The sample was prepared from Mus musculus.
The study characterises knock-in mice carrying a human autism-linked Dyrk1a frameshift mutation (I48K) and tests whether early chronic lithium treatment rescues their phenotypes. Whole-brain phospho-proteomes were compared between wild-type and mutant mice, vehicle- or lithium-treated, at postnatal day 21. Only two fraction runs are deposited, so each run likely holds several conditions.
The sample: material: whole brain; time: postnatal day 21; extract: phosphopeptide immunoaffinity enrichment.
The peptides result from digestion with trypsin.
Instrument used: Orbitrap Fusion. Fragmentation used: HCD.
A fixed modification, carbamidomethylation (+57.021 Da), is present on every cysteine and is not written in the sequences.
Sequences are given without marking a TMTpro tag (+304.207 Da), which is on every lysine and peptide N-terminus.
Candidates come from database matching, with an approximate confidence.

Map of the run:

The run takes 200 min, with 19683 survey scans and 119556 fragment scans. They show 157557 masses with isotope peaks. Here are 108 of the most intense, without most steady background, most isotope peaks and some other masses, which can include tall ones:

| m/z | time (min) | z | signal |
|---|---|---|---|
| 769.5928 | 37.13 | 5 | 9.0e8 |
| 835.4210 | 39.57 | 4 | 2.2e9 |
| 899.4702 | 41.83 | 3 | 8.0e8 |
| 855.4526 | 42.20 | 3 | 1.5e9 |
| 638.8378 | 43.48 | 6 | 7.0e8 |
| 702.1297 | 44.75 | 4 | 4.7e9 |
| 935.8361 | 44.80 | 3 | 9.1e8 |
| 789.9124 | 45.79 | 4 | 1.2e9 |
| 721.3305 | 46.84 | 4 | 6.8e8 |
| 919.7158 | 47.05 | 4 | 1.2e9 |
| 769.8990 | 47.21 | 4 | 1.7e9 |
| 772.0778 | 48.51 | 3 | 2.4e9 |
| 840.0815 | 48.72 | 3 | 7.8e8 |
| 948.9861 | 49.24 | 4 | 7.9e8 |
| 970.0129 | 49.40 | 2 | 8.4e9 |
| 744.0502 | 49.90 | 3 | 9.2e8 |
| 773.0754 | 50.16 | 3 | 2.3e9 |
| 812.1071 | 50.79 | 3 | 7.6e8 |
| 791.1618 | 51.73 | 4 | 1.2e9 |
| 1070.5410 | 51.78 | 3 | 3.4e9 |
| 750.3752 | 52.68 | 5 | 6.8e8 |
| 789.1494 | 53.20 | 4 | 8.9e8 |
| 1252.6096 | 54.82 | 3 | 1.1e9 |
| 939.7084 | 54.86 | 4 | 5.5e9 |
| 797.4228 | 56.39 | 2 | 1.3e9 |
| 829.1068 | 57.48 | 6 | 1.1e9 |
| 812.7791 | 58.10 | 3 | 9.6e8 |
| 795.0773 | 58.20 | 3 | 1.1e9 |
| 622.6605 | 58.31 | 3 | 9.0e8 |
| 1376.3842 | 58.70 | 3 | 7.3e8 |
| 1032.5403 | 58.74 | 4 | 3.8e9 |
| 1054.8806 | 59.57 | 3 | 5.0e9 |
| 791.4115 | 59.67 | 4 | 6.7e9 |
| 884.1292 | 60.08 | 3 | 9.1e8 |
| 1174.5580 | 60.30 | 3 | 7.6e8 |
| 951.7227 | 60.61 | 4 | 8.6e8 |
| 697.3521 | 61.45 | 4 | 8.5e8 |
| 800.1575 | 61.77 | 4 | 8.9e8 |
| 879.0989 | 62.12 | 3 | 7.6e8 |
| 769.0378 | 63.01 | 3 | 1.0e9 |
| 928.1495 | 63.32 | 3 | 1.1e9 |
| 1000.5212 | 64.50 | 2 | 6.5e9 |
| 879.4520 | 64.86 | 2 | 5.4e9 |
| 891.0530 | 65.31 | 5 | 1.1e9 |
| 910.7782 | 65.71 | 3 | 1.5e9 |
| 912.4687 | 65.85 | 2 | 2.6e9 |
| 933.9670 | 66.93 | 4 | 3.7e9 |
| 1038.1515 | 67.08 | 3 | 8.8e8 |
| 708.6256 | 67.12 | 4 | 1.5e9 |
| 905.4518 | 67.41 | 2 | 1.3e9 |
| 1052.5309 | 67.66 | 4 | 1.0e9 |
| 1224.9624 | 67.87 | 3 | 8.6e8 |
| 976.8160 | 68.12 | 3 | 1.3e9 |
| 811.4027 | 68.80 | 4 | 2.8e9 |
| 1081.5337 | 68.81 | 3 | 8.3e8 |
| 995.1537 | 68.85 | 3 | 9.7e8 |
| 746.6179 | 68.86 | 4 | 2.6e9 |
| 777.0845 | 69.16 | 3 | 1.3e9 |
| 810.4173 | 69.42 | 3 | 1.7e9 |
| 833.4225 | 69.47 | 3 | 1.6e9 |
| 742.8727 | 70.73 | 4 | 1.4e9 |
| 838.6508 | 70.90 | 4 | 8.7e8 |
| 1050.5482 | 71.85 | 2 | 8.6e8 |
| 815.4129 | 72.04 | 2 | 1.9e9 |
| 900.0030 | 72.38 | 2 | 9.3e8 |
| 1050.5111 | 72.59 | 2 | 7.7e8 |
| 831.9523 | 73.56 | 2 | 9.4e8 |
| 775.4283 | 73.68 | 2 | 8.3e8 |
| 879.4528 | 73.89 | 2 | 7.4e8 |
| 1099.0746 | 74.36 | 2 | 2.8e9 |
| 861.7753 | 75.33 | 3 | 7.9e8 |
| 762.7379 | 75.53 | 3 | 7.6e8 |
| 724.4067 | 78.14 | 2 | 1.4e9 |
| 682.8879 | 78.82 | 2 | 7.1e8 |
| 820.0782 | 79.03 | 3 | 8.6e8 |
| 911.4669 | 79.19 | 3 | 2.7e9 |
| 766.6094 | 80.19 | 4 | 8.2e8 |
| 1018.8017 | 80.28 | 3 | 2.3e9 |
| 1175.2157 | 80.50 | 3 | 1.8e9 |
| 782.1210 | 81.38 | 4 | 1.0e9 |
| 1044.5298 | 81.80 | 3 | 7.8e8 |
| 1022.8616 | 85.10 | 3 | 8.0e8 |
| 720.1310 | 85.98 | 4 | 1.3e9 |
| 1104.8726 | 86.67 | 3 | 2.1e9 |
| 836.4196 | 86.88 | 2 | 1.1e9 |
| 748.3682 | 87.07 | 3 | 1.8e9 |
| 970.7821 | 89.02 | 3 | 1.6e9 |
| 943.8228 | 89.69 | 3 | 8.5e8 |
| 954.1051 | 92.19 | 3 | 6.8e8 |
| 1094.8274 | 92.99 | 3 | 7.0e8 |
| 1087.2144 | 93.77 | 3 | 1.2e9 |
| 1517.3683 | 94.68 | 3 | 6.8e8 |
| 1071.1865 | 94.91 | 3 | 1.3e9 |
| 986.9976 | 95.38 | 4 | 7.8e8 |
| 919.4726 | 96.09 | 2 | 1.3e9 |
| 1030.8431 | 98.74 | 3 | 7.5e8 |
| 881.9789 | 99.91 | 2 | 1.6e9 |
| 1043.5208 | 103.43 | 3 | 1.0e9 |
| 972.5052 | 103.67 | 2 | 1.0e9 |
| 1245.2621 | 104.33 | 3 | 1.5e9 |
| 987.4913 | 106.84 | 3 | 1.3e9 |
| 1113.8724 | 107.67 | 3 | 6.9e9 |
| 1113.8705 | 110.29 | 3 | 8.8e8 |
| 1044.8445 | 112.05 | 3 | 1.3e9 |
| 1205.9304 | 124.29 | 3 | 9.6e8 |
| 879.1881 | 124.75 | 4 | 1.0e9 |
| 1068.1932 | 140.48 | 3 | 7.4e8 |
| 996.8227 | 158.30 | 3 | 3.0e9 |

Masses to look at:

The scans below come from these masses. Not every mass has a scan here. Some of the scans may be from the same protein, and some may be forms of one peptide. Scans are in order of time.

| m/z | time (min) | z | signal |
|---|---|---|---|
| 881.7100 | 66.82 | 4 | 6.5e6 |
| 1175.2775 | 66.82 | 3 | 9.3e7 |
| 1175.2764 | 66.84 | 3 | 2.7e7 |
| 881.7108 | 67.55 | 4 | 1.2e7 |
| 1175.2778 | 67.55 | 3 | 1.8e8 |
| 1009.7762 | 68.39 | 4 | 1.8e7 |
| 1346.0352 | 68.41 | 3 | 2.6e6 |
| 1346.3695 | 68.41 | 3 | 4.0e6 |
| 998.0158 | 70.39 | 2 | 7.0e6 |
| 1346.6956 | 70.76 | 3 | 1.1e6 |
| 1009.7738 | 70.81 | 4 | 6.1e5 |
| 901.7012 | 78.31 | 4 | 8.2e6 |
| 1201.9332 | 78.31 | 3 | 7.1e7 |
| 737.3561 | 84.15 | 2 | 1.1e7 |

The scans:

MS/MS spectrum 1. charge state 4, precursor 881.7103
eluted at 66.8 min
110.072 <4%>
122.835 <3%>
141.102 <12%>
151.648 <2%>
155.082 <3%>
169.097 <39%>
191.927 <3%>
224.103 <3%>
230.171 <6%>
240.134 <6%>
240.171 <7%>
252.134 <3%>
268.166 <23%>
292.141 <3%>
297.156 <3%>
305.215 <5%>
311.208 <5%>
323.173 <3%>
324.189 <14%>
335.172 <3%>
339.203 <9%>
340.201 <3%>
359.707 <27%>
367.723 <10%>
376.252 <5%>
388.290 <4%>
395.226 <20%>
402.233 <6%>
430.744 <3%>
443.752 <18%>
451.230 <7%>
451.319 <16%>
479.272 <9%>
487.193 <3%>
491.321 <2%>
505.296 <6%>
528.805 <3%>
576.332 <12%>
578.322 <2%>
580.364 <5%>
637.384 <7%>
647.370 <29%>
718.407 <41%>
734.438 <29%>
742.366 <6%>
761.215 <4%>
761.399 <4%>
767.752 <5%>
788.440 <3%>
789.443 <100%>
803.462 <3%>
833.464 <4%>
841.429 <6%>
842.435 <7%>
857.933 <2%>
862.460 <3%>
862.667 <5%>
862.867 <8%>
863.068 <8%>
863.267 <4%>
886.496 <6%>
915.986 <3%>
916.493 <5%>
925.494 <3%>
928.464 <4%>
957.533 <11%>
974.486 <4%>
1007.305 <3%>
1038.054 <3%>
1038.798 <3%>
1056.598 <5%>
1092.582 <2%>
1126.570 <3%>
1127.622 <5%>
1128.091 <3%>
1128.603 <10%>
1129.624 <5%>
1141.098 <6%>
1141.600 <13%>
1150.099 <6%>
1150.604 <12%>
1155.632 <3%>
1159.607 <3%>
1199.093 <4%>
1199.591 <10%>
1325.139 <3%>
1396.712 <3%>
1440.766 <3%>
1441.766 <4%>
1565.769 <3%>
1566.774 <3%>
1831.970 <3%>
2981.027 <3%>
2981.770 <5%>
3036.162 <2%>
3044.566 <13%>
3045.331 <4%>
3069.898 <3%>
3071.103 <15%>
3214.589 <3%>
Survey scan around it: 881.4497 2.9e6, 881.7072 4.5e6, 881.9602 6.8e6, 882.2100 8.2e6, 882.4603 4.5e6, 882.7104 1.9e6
Plausible peptides:
  AEAAAAPAVAPGPAQPGHVSPTPATTS[Phospho]PGEK (confidence 95%)
Protein: Numb-like protein (Numbl, O08919)
Fragment ions: y1 (451.319); y2 (580.364); y3 (637.384); y4 (734.438); y4^2 (367.723); y21^2 (1199.093); b1 (376.252); b2 (505.296); b3 (576.332); b4 (647.370); b5 (718.407); b6 (789.443); b7 (886.496); b8 (957.533); b9 (1056.598); y5-98 (803.462); y5-98^2 (402.233); y21-98^2 (1150.099); y30-18^2 (1565.769); int(AAP) (240.134); int(PGP) (252.134); int(PAV) (268.166); int(PGH) (292.141); int(PAQ) (297.156); int(APGP) (323.173); int(APAV) (339.203); int(PGPAQ) (451.230); immonium H (110.072); whole tag (305.215); y21-98^2 isotope (1150.604); y21^2 isotope (1199.591)

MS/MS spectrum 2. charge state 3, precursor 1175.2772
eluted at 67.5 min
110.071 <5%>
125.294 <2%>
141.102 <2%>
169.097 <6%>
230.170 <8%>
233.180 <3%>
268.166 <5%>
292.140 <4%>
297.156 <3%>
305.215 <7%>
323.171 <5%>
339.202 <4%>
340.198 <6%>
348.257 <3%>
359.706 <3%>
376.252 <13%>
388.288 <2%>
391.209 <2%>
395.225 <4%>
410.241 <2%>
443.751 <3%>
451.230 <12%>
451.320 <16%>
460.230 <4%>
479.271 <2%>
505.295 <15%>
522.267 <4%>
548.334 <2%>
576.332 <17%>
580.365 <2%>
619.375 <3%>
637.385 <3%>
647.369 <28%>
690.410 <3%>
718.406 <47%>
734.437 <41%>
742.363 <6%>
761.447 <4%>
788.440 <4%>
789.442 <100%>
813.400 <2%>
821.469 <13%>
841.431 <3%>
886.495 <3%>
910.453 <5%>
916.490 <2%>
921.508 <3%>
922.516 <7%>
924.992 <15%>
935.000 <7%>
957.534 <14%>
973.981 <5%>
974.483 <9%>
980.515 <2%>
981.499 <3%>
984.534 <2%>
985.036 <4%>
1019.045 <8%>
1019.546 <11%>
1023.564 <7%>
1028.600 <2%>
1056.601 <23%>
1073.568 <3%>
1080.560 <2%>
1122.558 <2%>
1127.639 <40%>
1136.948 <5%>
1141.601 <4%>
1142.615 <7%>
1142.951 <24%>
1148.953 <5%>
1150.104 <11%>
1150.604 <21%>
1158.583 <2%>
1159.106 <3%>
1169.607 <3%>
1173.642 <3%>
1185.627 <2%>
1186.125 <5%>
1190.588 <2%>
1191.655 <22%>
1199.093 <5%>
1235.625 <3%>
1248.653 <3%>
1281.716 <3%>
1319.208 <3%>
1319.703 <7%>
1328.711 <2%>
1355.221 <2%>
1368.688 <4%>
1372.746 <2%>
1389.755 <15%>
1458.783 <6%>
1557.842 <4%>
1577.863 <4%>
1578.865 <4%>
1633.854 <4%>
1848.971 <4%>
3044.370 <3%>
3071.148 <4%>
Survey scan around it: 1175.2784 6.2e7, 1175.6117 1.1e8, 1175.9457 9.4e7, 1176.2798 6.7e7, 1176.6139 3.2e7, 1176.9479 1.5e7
The same neutral mass as scan 1, at another charge. A modification may sit on another residue here, which would move the fragments between the two sites. Recurring here: that scan's b7, b8, b9, y1, y2, y3, y4 and y21^2.
Plausible peptides:
  AEAAAAPAVAPGPAQPGHVS[Phospho]PTPATTSPGEK (confidence 99%)
Protein: Numb-like protein (Numbl, O08919)
Fragment ions: y1 (451.320); y2 (580.365); y3 (637.385); y4 (734.437); y5 (821.469); y6 (922.516); y7 (1023.564); y9 (1191.655); y11 (1389.755); y16^2 (973.981); y21^2 (1199.093); b1 (376.252); b2 (505.295); b3 (576.332); b4 (647.369); b5 (718.406); b6 (789.442); b7 (886.495); b8 (957.534); b9 (1056.601); b10 (1127.639); b12 (1281.716); b15 (1577.863); b18^2 (935.000); b19^2 (984.534); y3-18 (619.375); y9-18 (1173.642); y12-98 (1458.783); y13-98 (1557.842); y16-98 (1848.971); y16-98^2 (924.992); y21-98^2 (1150.104); y21-17^2 (1190.588); y22-98^2 (1185.627); y25-98^2 (1319.208); b20-98^2 (1019.045); a1 (348.257); a3 (548.334); a5 (690.410); a6 (761.447); a9 (1028.600); precursor-98^3 (1142.615); precursor-17^3 (1169.607); int(AP-28) (141.102); int(AP) (169.097); int(PAV) (268.166); int(PGH) (292.140); int(PAQ) (297.156); int(APGP) (323.171); int(APAV) (339.202); int(PGHV) (391.209); int(PGPAQ) (451.230); immonium H (110.071); whole tag (305.215); y16^2 isotope (974.483); b19^2 isotope (985.036); b20-98^2 isotope (1019.546); precursor-98^3 isotope (1142.951); y21-98^2 isotope (1150.604); y22-98^2 isotope (1186.125); y25-98^2 isotope (1319.703); b15 isotope (1578.865)

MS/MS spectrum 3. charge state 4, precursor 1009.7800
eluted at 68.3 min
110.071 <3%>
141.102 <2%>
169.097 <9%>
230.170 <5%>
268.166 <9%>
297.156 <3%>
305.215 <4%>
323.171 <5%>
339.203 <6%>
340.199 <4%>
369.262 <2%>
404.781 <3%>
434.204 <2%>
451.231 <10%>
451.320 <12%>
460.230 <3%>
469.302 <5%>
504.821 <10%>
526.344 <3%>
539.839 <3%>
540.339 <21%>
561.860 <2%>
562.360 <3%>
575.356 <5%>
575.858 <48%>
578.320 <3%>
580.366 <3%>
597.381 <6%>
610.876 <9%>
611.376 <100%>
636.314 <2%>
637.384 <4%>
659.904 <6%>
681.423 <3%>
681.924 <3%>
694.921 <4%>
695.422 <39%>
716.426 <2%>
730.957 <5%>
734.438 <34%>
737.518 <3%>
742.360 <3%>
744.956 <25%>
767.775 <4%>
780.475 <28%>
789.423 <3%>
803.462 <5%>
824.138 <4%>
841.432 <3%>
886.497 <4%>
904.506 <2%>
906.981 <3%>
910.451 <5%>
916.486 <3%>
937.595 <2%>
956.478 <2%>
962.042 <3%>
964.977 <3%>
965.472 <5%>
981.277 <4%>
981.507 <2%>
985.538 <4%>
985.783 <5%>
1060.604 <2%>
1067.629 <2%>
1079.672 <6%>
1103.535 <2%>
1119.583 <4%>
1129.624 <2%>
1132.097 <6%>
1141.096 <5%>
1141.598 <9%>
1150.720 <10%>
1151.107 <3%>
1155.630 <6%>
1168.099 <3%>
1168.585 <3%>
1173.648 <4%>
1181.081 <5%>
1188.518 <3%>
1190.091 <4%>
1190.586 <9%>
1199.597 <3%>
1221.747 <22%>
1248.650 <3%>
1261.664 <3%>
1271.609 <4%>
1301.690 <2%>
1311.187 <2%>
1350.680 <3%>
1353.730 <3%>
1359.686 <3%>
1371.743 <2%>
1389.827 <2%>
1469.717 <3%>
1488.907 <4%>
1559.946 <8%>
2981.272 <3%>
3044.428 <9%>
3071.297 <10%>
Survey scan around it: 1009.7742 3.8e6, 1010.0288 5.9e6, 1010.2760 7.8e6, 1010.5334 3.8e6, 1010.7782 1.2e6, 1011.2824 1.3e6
Relative to scan 1, the neutral mass is about 512.28 Da heavier. Shared peaks include that scan's y1, y2, y3 and y4.
Plausible peptides:
  KAEAAAAPAVAPGPAQPGHVS[Phospho]PTPATTS[Phospho]PGEK (confidence 95%)
Protein: Numb-like protein (Numbl, O08919)
Fragment ions: y1 (451.320); y2 (580.366); y3 (637.384); y4 (734.438); y7 (1103.535); y9^2 (636.314); y11 (1469.717); b1 (737.518); b1^2 (369.262); b2^2 (404.781); b3 (937.595); b3^2 (469.302); b4^2 (504.821); b5 (1079.672); b5^2 (540.339); b6^2 (575.858); b7 (1221.747); b7^2 (611.376); b8^2 (659.904); b9 (1389.827); b9^2 (695.422); b10 (1488.907); b10^2 (744.956); b11 (1559.946); b11^2 (780.475); b19^3 (767.775); y4-18 (716.426); y5-98 (803.462); y6-98 (904.506); y9-98 (1173.648); y11-98 (1371.743); y16-98^2 (964.977); y21-98^2 (1190.091); int(AP-28) (141.102); int(AP) (169.097); int(PAV) (268.166); int(PAQ) (297.156); int(APGP) (323.171); int(APAV) (339.203); int(PGPAQ) (451.231); immonium H (110.071); whole tag (305.215); y16-98^2 isotope (965.472); y21-98^2 isotope (1190.586)

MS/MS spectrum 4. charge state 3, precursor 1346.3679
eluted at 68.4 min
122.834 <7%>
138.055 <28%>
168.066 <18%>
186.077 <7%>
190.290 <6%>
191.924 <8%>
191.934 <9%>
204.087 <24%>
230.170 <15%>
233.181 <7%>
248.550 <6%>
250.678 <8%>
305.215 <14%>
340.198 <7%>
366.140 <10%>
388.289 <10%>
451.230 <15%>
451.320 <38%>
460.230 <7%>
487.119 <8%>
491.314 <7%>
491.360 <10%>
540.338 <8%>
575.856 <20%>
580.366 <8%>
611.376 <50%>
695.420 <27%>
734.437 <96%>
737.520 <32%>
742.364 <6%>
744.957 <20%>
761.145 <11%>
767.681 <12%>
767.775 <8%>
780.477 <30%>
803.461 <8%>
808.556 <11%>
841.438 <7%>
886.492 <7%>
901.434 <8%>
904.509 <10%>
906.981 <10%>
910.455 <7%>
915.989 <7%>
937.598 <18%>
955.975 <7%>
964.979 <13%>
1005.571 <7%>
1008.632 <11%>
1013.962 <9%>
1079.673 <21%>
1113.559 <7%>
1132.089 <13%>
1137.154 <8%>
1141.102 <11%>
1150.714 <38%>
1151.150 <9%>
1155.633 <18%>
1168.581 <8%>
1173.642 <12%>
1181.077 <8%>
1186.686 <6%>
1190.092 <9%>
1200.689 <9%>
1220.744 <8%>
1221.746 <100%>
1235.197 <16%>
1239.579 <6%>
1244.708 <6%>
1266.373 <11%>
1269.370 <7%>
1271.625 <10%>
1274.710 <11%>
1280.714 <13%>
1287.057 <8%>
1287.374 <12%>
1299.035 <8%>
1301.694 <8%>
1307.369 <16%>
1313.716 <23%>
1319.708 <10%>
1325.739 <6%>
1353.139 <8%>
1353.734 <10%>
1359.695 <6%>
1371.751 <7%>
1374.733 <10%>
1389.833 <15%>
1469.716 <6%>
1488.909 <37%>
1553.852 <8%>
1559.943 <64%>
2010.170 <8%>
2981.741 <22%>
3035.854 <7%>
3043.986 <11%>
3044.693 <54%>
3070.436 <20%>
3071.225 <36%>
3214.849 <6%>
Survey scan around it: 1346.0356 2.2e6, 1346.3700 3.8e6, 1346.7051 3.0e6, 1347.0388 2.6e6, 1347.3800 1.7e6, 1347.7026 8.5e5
Plausible peptides:
  KAEAAAAPAVAPGPAQPGHVS[Phospho]PTPATTS[Phospho]PGEK with an M+1 precursor (confidence 98%)
Protein: Numb-like protein (Numbl, O08919)
Fragment ions: y1 (451.320); y2 (580.366); y4 (734.437); y5 (901.434); y5^2 (451.230); y9 (1271.625); y11 (1469.716); y16^2 (1013.962); b1 (737.520); b2 (808.556); b3 (937.598); b4 (1008.632); b5 (1079.673); b5^2 (540.338); b6 (1150.714); b6^2 (575.856); b7 (1221.746); b7^2 (611.376); b9 (1389.833); b9^2 (695.420); b10 (1488.909); b10^2 (744.957); b11 (1559.943); b11^2 (780.477); b16 (2010.170); b16^2 (1005.571); b19^2 (1151.150); b20^2 (1200.689); y5-98 (803.461); y6-98 (904.509); y9-98 (1173.642); y10-98 (1274.710); y11-98 (1371.751); y16-98^2 (964.979); y21-98^2 (1190.092); b21-98^2 (1235.197); b23-17^2 (1374.733); whole tag (305.215)

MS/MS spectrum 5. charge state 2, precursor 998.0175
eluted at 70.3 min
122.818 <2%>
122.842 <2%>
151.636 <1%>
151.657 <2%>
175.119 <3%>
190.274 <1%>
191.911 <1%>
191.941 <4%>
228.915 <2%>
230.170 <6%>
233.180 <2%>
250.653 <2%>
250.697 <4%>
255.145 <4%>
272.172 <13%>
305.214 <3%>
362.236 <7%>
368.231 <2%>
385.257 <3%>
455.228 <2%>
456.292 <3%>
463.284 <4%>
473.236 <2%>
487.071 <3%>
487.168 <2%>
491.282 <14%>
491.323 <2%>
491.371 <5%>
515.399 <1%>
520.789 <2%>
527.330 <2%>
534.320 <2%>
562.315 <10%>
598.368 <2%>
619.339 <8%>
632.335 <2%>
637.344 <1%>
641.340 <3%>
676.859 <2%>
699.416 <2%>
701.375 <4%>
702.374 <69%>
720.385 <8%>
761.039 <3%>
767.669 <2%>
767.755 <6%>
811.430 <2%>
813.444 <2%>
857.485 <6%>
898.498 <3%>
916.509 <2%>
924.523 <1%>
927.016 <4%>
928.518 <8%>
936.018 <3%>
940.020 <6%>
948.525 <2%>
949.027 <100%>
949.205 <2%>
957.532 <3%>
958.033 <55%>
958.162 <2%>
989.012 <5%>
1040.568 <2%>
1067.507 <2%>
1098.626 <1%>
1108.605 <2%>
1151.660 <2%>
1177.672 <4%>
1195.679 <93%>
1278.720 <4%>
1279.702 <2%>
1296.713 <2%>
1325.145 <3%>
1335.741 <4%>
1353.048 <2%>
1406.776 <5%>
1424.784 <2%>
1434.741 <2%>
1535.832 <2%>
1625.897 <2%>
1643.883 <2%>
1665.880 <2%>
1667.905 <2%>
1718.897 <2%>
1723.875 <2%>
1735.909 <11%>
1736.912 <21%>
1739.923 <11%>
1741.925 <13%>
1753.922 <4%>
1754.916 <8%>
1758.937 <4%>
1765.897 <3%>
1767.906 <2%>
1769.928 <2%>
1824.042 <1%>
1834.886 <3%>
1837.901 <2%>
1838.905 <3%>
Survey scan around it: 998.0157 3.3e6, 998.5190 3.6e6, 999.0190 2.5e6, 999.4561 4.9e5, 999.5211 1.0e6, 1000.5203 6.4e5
Plausible peptides:
  GEAGT[Phospho]PVAAGTTAAAIPR (confidence 99%)
Protein: Numb-like protein (Numbl, O08919)
Fragment ions: y1 (175.119); y2 (272.172); y3 (385.257); y4 (456.292); y5 (527.330); y6 (598.368); y7 (699.416); y9 (857.485); y10 (928.518); y12 (1098.626); y13 (1195.679); b1 (362.236); b2 (491.282); b3 (562.315); b4 (619.339); b8 (1067.507); y2-17 (255.145); y3-17 (368.231); y13-18 (1177.672); y14-98 (1278.720); y15-98 (1335.741); y16-98 (1406.776); b5-98 (702.374); b7-98 (898.498); b9-98 (1040.568); a2 (463.284); a3 (534.320); precursor-98^2 (949.027); precursor-18^2 (989.012); whole tag (305.214)

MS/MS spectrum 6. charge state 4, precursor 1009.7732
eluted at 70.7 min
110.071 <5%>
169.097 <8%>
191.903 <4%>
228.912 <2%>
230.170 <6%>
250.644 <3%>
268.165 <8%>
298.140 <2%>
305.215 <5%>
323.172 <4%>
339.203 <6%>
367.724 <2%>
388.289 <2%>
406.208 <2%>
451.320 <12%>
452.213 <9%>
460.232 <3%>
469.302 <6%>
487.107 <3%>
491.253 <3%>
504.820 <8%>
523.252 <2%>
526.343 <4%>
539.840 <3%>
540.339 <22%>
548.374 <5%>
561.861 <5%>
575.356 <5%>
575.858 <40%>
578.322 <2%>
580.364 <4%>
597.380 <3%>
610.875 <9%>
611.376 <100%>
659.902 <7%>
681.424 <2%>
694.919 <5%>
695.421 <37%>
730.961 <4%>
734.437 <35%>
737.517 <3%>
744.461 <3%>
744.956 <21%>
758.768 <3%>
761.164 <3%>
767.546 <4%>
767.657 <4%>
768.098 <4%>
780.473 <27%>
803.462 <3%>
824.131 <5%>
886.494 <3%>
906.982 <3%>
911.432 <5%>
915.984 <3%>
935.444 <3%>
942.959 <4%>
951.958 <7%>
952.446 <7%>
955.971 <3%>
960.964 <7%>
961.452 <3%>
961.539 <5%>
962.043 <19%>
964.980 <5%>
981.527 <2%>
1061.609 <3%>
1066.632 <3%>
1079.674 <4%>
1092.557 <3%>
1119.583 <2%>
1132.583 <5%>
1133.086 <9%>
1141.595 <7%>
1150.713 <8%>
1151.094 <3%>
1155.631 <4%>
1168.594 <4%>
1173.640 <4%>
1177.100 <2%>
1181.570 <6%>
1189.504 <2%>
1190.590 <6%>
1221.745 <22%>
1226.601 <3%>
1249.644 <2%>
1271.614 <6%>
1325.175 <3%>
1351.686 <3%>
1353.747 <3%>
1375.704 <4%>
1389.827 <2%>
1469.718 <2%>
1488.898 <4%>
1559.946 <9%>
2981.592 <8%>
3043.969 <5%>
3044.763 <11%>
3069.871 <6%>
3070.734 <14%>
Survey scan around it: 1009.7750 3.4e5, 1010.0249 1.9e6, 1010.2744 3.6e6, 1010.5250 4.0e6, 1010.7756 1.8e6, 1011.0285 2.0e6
The same precursor as scan 3, but 2 min later. Shared peaks include that scan's b10, b10^2, b11, b11^2, y1, y2, y4 and y11.
Plausible peptides:
  KAEAAAAPAVAPGPAQPGHVS[Phospho]PTPATTS[Phospho]PGEK (confidence 80%)
  KAEAAAAPAVAPGPAQPGHVSPT[Phospho]PATTS[Phospho]PGEK (confidence 5%)
  KAEAAAAPAVAPGPAQPGHVS[Phospho]PTPATT[Phospho]SPGEK (confidence 5%)
Protein: Numb-like protein (Numbl, O08919)
Fragment ions (first sequence): y1 (451.320); y2 (580.364); y4 (734.437); y4^2 (367.724); y9 (1271.614); y11 (1469.718); b1 (737.517); b3^2 (469.302); b4^2 (504.820); b5 (1079.674); b5^2 (540.339); b6 (1150.713); b6^2 (575.858); b7 (1221.745); b7^2 (611.376); b8^2 (659.902); b9 (1389.827); b9^2 (695.421); b10 (1488.898); b10^2 (744.956); b11 (1559.946); b11^2 (780.473); y5-98 (803.462); y9-98 (1173.640); y16-98^2 (964.980); int(AP) (169.097); int(PAV) (268.165); int(APGP) (323.172); int(APAV) (339.203); immonium H (110.071); whole tag (305.215)

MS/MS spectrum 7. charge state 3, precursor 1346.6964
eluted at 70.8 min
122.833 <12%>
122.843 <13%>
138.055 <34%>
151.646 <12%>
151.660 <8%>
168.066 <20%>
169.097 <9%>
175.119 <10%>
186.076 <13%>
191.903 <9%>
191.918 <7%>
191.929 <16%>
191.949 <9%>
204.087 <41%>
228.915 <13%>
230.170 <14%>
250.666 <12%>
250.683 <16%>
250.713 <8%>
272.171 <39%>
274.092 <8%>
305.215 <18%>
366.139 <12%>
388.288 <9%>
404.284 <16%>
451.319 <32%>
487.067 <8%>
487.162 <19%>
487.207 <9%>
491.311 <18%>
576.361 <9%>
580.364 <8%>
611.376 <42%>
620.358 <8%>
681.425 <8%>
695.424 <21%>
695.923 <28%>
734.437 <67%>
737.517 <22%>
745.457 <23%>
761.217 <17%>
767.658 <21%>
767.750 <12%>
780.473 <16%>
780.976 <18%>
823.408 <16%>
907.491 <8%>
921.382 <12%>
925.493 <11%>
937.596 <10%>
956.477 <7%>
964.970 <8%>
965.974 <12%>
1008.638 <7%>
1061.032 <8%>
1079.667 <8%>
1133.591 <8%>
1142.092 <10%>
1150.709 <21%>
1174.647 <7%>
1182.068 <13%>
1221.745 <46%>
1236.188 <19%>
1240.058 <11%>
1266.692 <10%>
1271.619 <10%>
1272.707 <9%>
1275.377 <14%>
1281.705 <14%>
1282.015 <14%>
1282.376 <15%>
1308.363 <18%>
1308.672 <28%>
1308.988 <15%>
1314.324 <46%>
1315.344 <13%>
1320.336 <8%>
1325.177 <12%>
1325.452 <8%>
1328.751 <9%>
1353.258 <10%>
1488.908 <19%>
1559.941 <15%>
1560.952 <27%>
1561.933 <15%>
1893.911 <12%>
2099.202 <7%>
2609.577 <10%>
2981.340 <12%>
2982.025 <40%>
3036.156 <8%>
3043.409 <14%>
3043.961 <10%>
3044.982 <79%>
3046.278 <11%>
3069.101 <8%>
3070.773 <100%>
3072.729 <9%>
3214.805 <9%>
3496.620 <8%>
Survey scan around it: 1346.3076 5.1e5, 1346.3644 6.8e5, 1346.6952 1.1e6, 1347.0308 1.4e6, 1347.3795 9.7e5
Plausible peptides:
  KAEAAAAPAVAPGPAQPGHVS[Phospho]PTPATTS[Phospho]PGEK with an M+2 precursor (confidence 45%)
  KAEAAAAPAVAPGPAQPGHVSPT[Phospho]PATTS[Phospho]PGEK with an M+2 precursor (confidence 20%)
  KAEAAAAPAVAPGPAQPGHVS[Phospho]PTPAT[Phospho]TSPGEK with an M+2 precursor (confidence 5%)
  KAEAAAAPAVAPGPAQPGHVS[Phospho]PTPATT[Phospho]SPGEK with an M+2 precursor (confidence 5%)
  something else (confidence 25%)
Protein: Numb-like protein (Numbl, O08919), if the peptide is right
Fragment ions (first sequence): y1 (451.319); y2 (580.364); y4 (734.437); y9 (1271.619); b1 (737.517); b3 (937.596); b4 (1008.638); b5 (1079.667); b6 (1150.709); b7 (1221.745); b7^2 (611.376); b9^2 (695.424); b10 (1488.908); b11 (1559.941); b11^2 (780.473); y3-17 (620.358); y16-98^2 (964.970); whole tag (305.215); b9^2 isotope (695.923); b11^2 isotope (780.976); b11 isotope (1560.952)

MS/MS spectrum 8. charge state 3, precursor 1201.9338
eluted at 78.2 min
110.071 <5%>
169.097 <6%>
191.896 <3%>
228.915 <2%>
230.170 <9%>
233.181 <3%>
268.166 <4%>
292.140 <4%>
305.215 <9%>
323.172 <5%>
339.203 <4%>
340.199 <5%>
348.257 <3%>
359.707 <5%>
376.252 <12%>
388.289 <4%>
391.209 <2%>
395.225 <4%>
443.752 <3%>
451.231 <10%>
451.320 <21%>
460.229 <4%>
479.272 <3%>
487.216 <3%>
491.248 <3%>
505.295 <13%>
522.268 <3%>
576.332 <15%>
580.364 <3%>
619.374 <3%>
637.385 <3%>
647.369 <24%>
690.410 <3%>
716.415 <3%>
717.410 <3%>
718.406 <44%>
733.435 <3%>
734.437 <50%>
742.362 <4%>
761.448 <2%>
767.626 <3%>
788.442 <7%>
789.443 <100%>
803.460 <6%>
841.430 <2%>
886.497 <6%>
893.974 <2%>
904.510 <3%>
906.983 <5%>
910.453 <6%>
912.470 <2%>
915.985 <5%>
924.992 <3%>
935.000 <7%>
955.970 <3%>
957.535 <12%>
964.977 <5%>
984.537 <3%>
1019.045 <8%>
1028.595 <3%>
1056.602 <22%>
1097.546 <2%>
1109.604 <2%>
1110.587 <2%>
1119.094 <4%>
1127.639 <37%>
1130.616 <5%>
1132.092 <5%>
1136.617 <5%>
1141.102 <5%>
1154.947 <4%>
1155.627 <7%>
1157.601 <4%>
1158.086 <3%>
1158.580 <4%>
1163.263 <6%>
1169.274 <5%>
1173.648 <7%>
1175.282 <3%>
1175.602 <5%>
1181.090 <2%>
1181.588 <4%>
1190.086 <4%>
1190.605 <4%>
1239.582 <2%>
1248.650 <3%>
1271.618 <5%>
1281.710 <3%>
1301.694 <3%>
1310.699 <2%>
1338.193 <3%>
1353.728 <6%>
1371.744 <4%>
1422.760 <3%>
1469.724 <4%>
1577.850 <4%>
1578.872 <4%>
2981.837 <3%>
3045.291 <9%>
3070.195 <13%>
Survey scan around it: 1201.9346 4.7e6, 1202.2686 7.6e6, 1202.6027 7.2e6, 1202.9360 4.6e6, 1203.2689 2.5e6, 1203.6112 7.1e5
Against scan 1, this peptide measures about 79.97 Da heavier. Recurring here: that scan's b6, b7, b8, b9, y1, y2, y3 and y4.
Plausible peptides:
  AEAAAAPAVAPGPAQPGHVS[Phospho]PTPATTS[Phospho]PGEK (confidence 95%)
Protein: Numb-like protein (Numbl, O08919)
Fragment ions: y1 (451.320); y2 (580.364); y3 (637.385); y4 (734.437); y9 (1271.618); y11 (1469.724); b1 (376.252); b2 (505.295); b3 (576.332); b4 (647.369); b5 (718.406); b6 (789.443); b7 (886.497); b8 (957.535); b9 (1056.602); b10 (1127.639); b12 (1281.710); b15 (1577.850); b18^2 (935.000); b19^2 (984.537); y3-18 (619.374); y4-17 (717.410); y5-98 (803.460); y6-98 (904.510); y9-98 (1173.648); y11-98 (1371.744); y16-98^2 (964.977); y21-98^2 (1190.086); b20-98^2 (1019.045); b22-18^2 (1158.086); b22-17^2 (1158.580); a1 (348.257); a5 (690.410); a6 (761.448); precursor-98^3 (1169.274); int(AP) (169.097); int(PAV) (268.166); int(PGH) (292.140); int(APGP) (323.172); int(APAV) (339.203); int(PGHV) (391.209); int(PGPAQ) (451.231); immonium H (110.071); whole tag (305.215)

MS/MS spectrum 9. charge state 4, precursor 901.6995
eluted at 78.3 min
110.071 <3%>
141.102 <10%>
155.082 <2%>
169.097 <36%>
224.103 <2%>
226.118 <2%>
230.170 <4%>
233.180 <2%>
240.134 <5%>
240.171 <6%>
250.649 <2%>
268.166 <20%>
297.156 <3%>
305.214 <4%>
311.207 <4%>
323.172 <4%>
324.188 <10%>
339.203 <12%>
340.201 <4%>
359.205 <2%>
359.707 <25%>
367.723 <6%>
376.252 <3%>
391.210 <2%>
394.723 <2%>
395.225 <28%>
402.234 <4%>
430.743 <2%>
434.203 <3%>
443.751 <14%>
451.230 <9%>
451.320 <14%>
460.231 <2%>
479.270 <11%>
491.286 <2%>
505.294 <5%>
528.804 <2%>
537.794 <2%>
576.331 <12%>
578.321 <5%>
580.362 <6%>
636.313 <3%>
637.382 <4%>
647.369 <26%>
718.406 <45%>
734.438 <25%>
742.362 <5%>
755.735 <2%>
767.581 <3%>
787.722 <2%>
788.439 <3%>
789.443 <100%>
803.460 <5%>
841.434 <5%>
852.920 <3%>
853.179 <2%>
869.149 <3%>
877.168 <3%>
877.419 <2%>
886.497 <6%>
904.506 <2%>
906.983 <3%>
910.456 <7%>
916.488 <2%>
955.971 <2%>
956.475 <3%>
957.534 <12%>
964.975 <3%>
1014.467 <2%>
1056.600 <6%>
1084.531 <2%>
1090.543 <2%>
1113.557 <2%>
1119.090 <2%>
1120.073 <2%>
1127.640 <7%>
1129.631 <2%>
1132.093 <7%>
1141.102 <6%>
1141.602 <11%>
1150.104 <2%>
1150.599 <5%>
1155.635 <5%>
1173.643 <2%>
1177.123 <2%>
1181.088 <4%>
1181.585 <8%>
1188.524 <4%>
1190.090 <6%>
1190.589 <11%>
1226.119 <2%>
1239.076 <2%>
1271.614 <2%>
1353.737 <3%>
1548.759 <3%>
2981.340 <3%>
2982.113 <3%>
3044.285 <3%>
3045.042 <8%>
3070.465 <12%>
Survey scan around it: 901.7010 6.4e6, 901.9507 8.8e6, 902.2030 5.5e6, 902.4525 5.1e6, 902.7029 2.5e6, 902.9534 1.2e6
Same neutral mass as scan 8, at another charge and at about the same time. The peaks in common include that scan's b8, b9, b10, y1, y2, y3, y4 and y9.
Plausible peptides:
  AEAAAAPAVAPGPAQPGHVS[Phospho]PTPATTS[Phospho]PGEK (confidence 75%)
  AEAAAAPAVAPGPAQPGHVSPT[Phospho]PATTS[Phospho]PGEK (confidence 20%)
Protein: Numb-like protein (Numbl, O08919)
Fragment ions (first sequence): y1 (451.320); y2 (580.362); y3 (637.382); y4 (734.438); y4^2 (367.723); y9 (1271.614); y9^2 (636.313); y21^2 (1239.076); b1 (376.252); b2 (505.294); b3 (576.331); b4 (647.369); b5 (718.406); b6 (789.443); b7 (886.497); b8 (957.534); b9 (1056.600); b10 (1127.640); y4-17^2 (359.205); y5-98 (803.460); y5-98^2 (402.234); y6-98 (904.506); y9-98 (1173.643); y16-98^2 (964.975); y21-98^2 (1190.090); int(AP-28) (141.102); int(PG) (155.082); int(AP) (169.097); int(QP) (226.118); int(AAP) (240.134); int(PAV) (268.166); int(PAQ) (297.156); int(APGP) (323.172); int(APAV) (339.203); int(PGHV) (391.210); int(PGPAQ) (451.230); immonium H (110.071); whole tag (305.214); y21-98^2 isotope (1190.589)

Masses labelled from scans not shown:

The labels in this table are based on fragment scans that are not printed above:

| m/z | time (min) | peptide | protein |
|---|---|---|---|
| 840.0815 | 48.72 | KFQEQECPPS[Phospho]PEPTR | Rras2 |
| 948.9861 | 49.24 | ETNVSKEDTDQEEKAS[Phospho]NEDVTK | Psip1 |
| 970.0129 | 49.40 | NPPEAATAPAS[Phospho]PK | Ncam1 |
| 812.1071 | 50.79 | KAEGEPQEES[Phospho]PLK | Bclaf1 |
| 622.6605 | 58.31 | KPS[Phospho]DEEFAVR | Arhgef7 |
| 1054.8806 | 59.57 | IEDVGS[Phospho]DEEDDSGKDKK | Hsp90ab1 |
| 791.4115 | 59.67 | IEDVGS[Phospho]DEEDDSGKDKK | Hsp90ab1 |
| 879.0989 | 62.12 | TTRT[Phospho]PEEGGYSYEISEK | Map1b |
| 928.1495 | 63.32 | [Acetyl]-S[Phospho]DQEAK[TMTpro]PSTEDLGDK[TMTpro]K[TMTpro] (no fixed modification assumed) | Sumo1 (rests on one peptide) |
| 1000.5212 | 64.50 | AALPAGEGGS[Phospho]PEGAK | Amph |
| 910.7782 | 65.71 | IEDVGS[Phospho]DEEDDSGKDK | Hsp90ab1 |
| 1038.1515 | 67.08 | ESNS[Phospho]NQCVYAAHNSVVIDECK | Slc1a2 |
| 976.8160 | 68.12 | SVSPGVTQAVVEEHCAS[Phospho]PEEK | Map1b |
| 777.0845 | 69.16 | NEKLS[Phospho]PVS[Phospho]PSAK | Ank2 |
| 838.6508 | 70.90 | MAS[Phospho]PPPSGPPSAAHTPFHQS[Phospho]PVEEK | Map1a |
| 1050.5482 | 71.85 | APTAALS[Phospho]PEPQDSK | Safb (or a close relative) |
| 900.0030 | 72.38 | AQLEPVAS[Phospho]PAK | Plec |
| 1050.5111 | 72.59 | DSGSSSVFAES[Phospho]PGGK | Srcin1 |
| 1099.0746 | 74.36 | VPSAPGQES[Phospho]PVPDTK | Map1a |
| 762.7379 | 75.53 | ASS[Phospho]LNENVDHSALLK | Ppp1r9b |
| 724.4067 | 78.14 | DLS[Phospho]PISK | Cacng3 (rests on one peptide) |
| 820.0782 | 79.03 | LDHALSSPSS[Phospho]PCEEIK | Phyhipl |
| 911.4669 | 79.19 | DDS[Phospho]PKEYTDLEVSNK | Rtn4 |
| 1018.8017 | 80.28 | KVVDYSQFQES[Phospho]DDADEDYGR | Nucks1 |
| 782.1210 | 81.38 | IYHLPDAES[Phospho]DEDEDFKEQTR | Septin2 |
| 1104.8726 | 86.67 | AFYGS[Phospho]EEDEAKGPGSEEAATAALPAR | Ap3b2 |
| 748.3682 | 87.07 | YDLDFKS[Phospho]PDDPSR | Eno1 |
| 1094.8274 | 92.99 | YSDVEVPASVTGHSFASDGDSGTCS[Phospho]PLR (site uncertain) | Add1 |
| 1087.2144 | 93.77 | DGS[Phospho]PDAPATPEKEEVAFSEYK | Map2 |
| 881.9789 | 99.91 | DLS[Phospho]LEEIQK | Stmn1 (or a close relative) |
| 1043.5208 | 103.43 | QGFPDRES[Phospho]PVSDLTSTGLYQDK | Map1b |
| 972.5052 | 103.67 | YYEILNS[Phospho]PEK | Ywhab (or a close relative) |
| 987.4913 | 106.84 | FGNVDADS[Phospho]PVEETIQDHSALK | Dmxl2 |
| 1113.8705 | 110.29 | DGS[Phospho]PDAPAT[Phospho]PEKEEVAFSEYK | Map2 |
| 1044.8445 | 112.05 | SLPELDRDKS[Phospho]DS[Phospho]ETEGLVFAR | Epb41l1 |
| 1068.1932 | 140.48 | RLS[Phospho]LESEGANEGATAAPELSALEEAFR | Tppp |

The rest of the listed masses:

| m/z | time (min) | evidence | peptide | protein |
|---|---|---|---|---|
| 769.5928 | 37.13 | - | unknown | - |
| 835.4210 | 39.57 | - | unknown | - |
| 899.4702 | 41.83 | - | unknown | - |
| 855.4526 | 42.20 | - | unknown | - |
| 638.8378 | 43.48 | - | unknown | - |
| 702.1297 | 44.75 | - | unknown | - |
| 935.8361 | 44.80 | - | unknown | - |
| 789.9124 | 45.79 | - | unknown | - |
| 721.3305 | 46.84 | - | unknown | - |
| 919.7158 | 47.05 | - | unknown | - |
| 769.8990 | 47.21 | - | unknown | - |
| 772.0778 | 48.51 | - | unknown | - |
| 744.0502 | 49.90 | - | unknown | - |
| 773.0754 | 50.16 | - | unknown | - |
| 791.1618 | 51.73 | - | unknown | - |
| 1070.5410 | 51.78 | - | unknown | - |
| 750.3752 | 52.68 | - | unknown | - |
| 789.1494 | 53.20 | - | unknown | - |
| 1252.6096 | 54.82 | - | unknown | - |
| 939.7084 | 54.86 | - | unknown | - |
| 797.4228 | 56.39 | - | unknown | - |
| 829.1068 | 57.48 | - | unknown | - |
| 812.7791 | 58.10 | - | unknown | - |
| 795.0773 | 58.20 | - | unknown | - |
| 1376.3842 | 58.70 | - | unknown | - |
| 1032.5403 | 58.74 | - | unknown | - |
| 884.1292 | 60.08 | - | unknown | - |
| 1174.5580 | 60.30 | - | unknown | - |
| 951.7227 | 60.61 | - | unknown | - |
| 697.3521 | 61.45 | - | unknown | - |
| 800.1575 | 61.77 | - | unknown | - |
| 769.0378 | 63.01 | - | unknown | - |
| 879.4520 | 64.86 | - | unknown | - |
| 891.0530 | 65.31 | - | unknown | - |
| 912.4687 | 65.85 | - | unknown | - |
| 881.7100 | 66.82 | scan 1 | AEAAAAPAVAPGPAQPGHVSPTPATTS[Phospho]PGEK | Numbl |
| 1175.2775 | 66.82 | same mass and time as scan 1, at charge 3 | AEAAAAPAVAPGPAQPGHVSPTPATTS[Phospho]PGEK | Numbl |
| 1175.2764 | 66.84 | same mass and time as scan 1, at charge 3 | AEAAAAPAVAPGPAQPGHVSPTPATTS[Phospho]PGEK | Numbl |
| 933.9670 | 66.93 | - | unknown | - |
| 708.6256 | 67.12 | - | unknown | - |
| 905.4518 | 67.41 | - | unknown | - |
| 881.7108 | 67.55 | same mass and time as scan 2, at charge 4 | AEAAAAPAVAPGPAQPGHVS[Phospho]PTPATTSPGEK | Numbl |
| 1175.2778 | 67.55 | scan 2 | AEAAAAPAVAPGPAQPGHVS[Phospho]PTPATTSPGEK | Numbl |
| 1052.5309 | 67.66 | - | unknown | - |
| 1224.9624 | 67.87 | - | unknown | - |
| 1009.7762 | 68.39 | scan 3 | KAEAAAAPAVAPGPAQPGHVS[Phospho]PTPATTS[Phospho]PGEK | Numbl |
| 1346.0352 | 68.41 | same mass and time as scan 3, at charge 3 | KAEAAAAPAVAPGPAQPGHVS[Phospho]PTPATTS[Phospho]PGEK | Numbl |
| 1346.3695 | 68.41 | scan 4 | KAEAAAAPAVAPGPAQPGHVS[Phospho]PTPATTS[Phospho]PGEK with an M+1 precursor | Numbl |
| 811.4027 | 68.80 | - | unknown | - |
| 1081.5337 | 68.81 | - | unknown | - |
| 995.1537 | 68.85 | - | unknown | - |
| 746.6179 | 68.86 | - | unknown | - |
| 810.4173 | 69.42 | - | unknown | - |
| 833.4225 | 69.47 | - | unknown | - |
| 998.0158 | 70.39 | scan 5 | GEAGT[Phospho]PVAAGTTAAAIPR | Numbl |
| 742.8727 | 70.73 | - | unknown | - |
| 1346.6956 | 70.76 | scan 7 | KAEAAAAPAVAPGPAQPGHVS[Phospho]PTPATTS[Phospho]PGEK with an M+2 precursor (only a guess) | Numbl, if the peptide is right |
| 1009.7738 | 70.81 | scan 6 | KAEAAAAPAVAPGPAQPGHVS[Phospho]PTPATTS[Phospho]PGEK (site uncertain) | Numbl |
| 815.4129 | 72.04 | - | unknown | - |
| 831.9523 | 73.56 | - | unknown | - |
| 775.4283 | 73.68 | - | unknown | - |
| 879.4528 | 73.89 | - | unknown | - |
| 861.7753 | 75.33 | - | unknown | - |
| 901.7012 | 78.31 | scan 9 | AEAAAAPAVAPGPAQPGHVS[Phospho]PTPATTS[Phospho]PGEK (site uncertain) | Numbl |
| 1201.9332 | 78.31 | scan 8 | AEAAAAPAVAPGPAQPGHVS[Phospho]PTPATTS[Phospho]PGEK | Numbl |
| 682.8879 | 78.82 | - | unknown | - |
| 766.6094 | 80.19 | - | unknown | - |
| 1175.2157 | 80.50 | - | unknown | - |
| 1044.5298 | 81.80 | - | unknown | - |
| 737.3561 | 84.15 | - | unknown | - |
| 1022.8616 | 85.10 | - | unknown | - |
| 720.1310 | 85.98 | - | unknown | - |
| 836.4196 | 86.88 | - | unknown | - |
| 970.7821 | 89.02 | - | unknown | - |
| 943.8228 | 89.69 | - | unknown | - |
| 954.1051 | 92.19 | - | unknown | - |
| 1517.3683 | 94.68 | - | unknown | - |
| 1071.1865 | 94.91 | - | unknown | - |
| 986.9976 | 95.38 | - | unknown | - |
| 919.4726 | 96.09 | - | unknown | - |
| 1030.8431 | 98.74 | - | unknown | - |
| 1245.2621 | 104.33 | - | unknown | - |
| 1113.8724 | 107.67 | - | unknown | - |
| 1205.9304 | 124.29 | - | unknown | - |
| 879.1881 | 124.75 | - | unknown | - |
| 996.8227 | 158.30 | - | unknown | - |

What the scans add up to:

- Scans 1, 2, 3, 4, 5, 6, 8 and 9: 3 peptides of Numb-like protein (Numbl, O08919). These scans cover residues 243-292 of its 604 residues. Scan 7 may belong here too.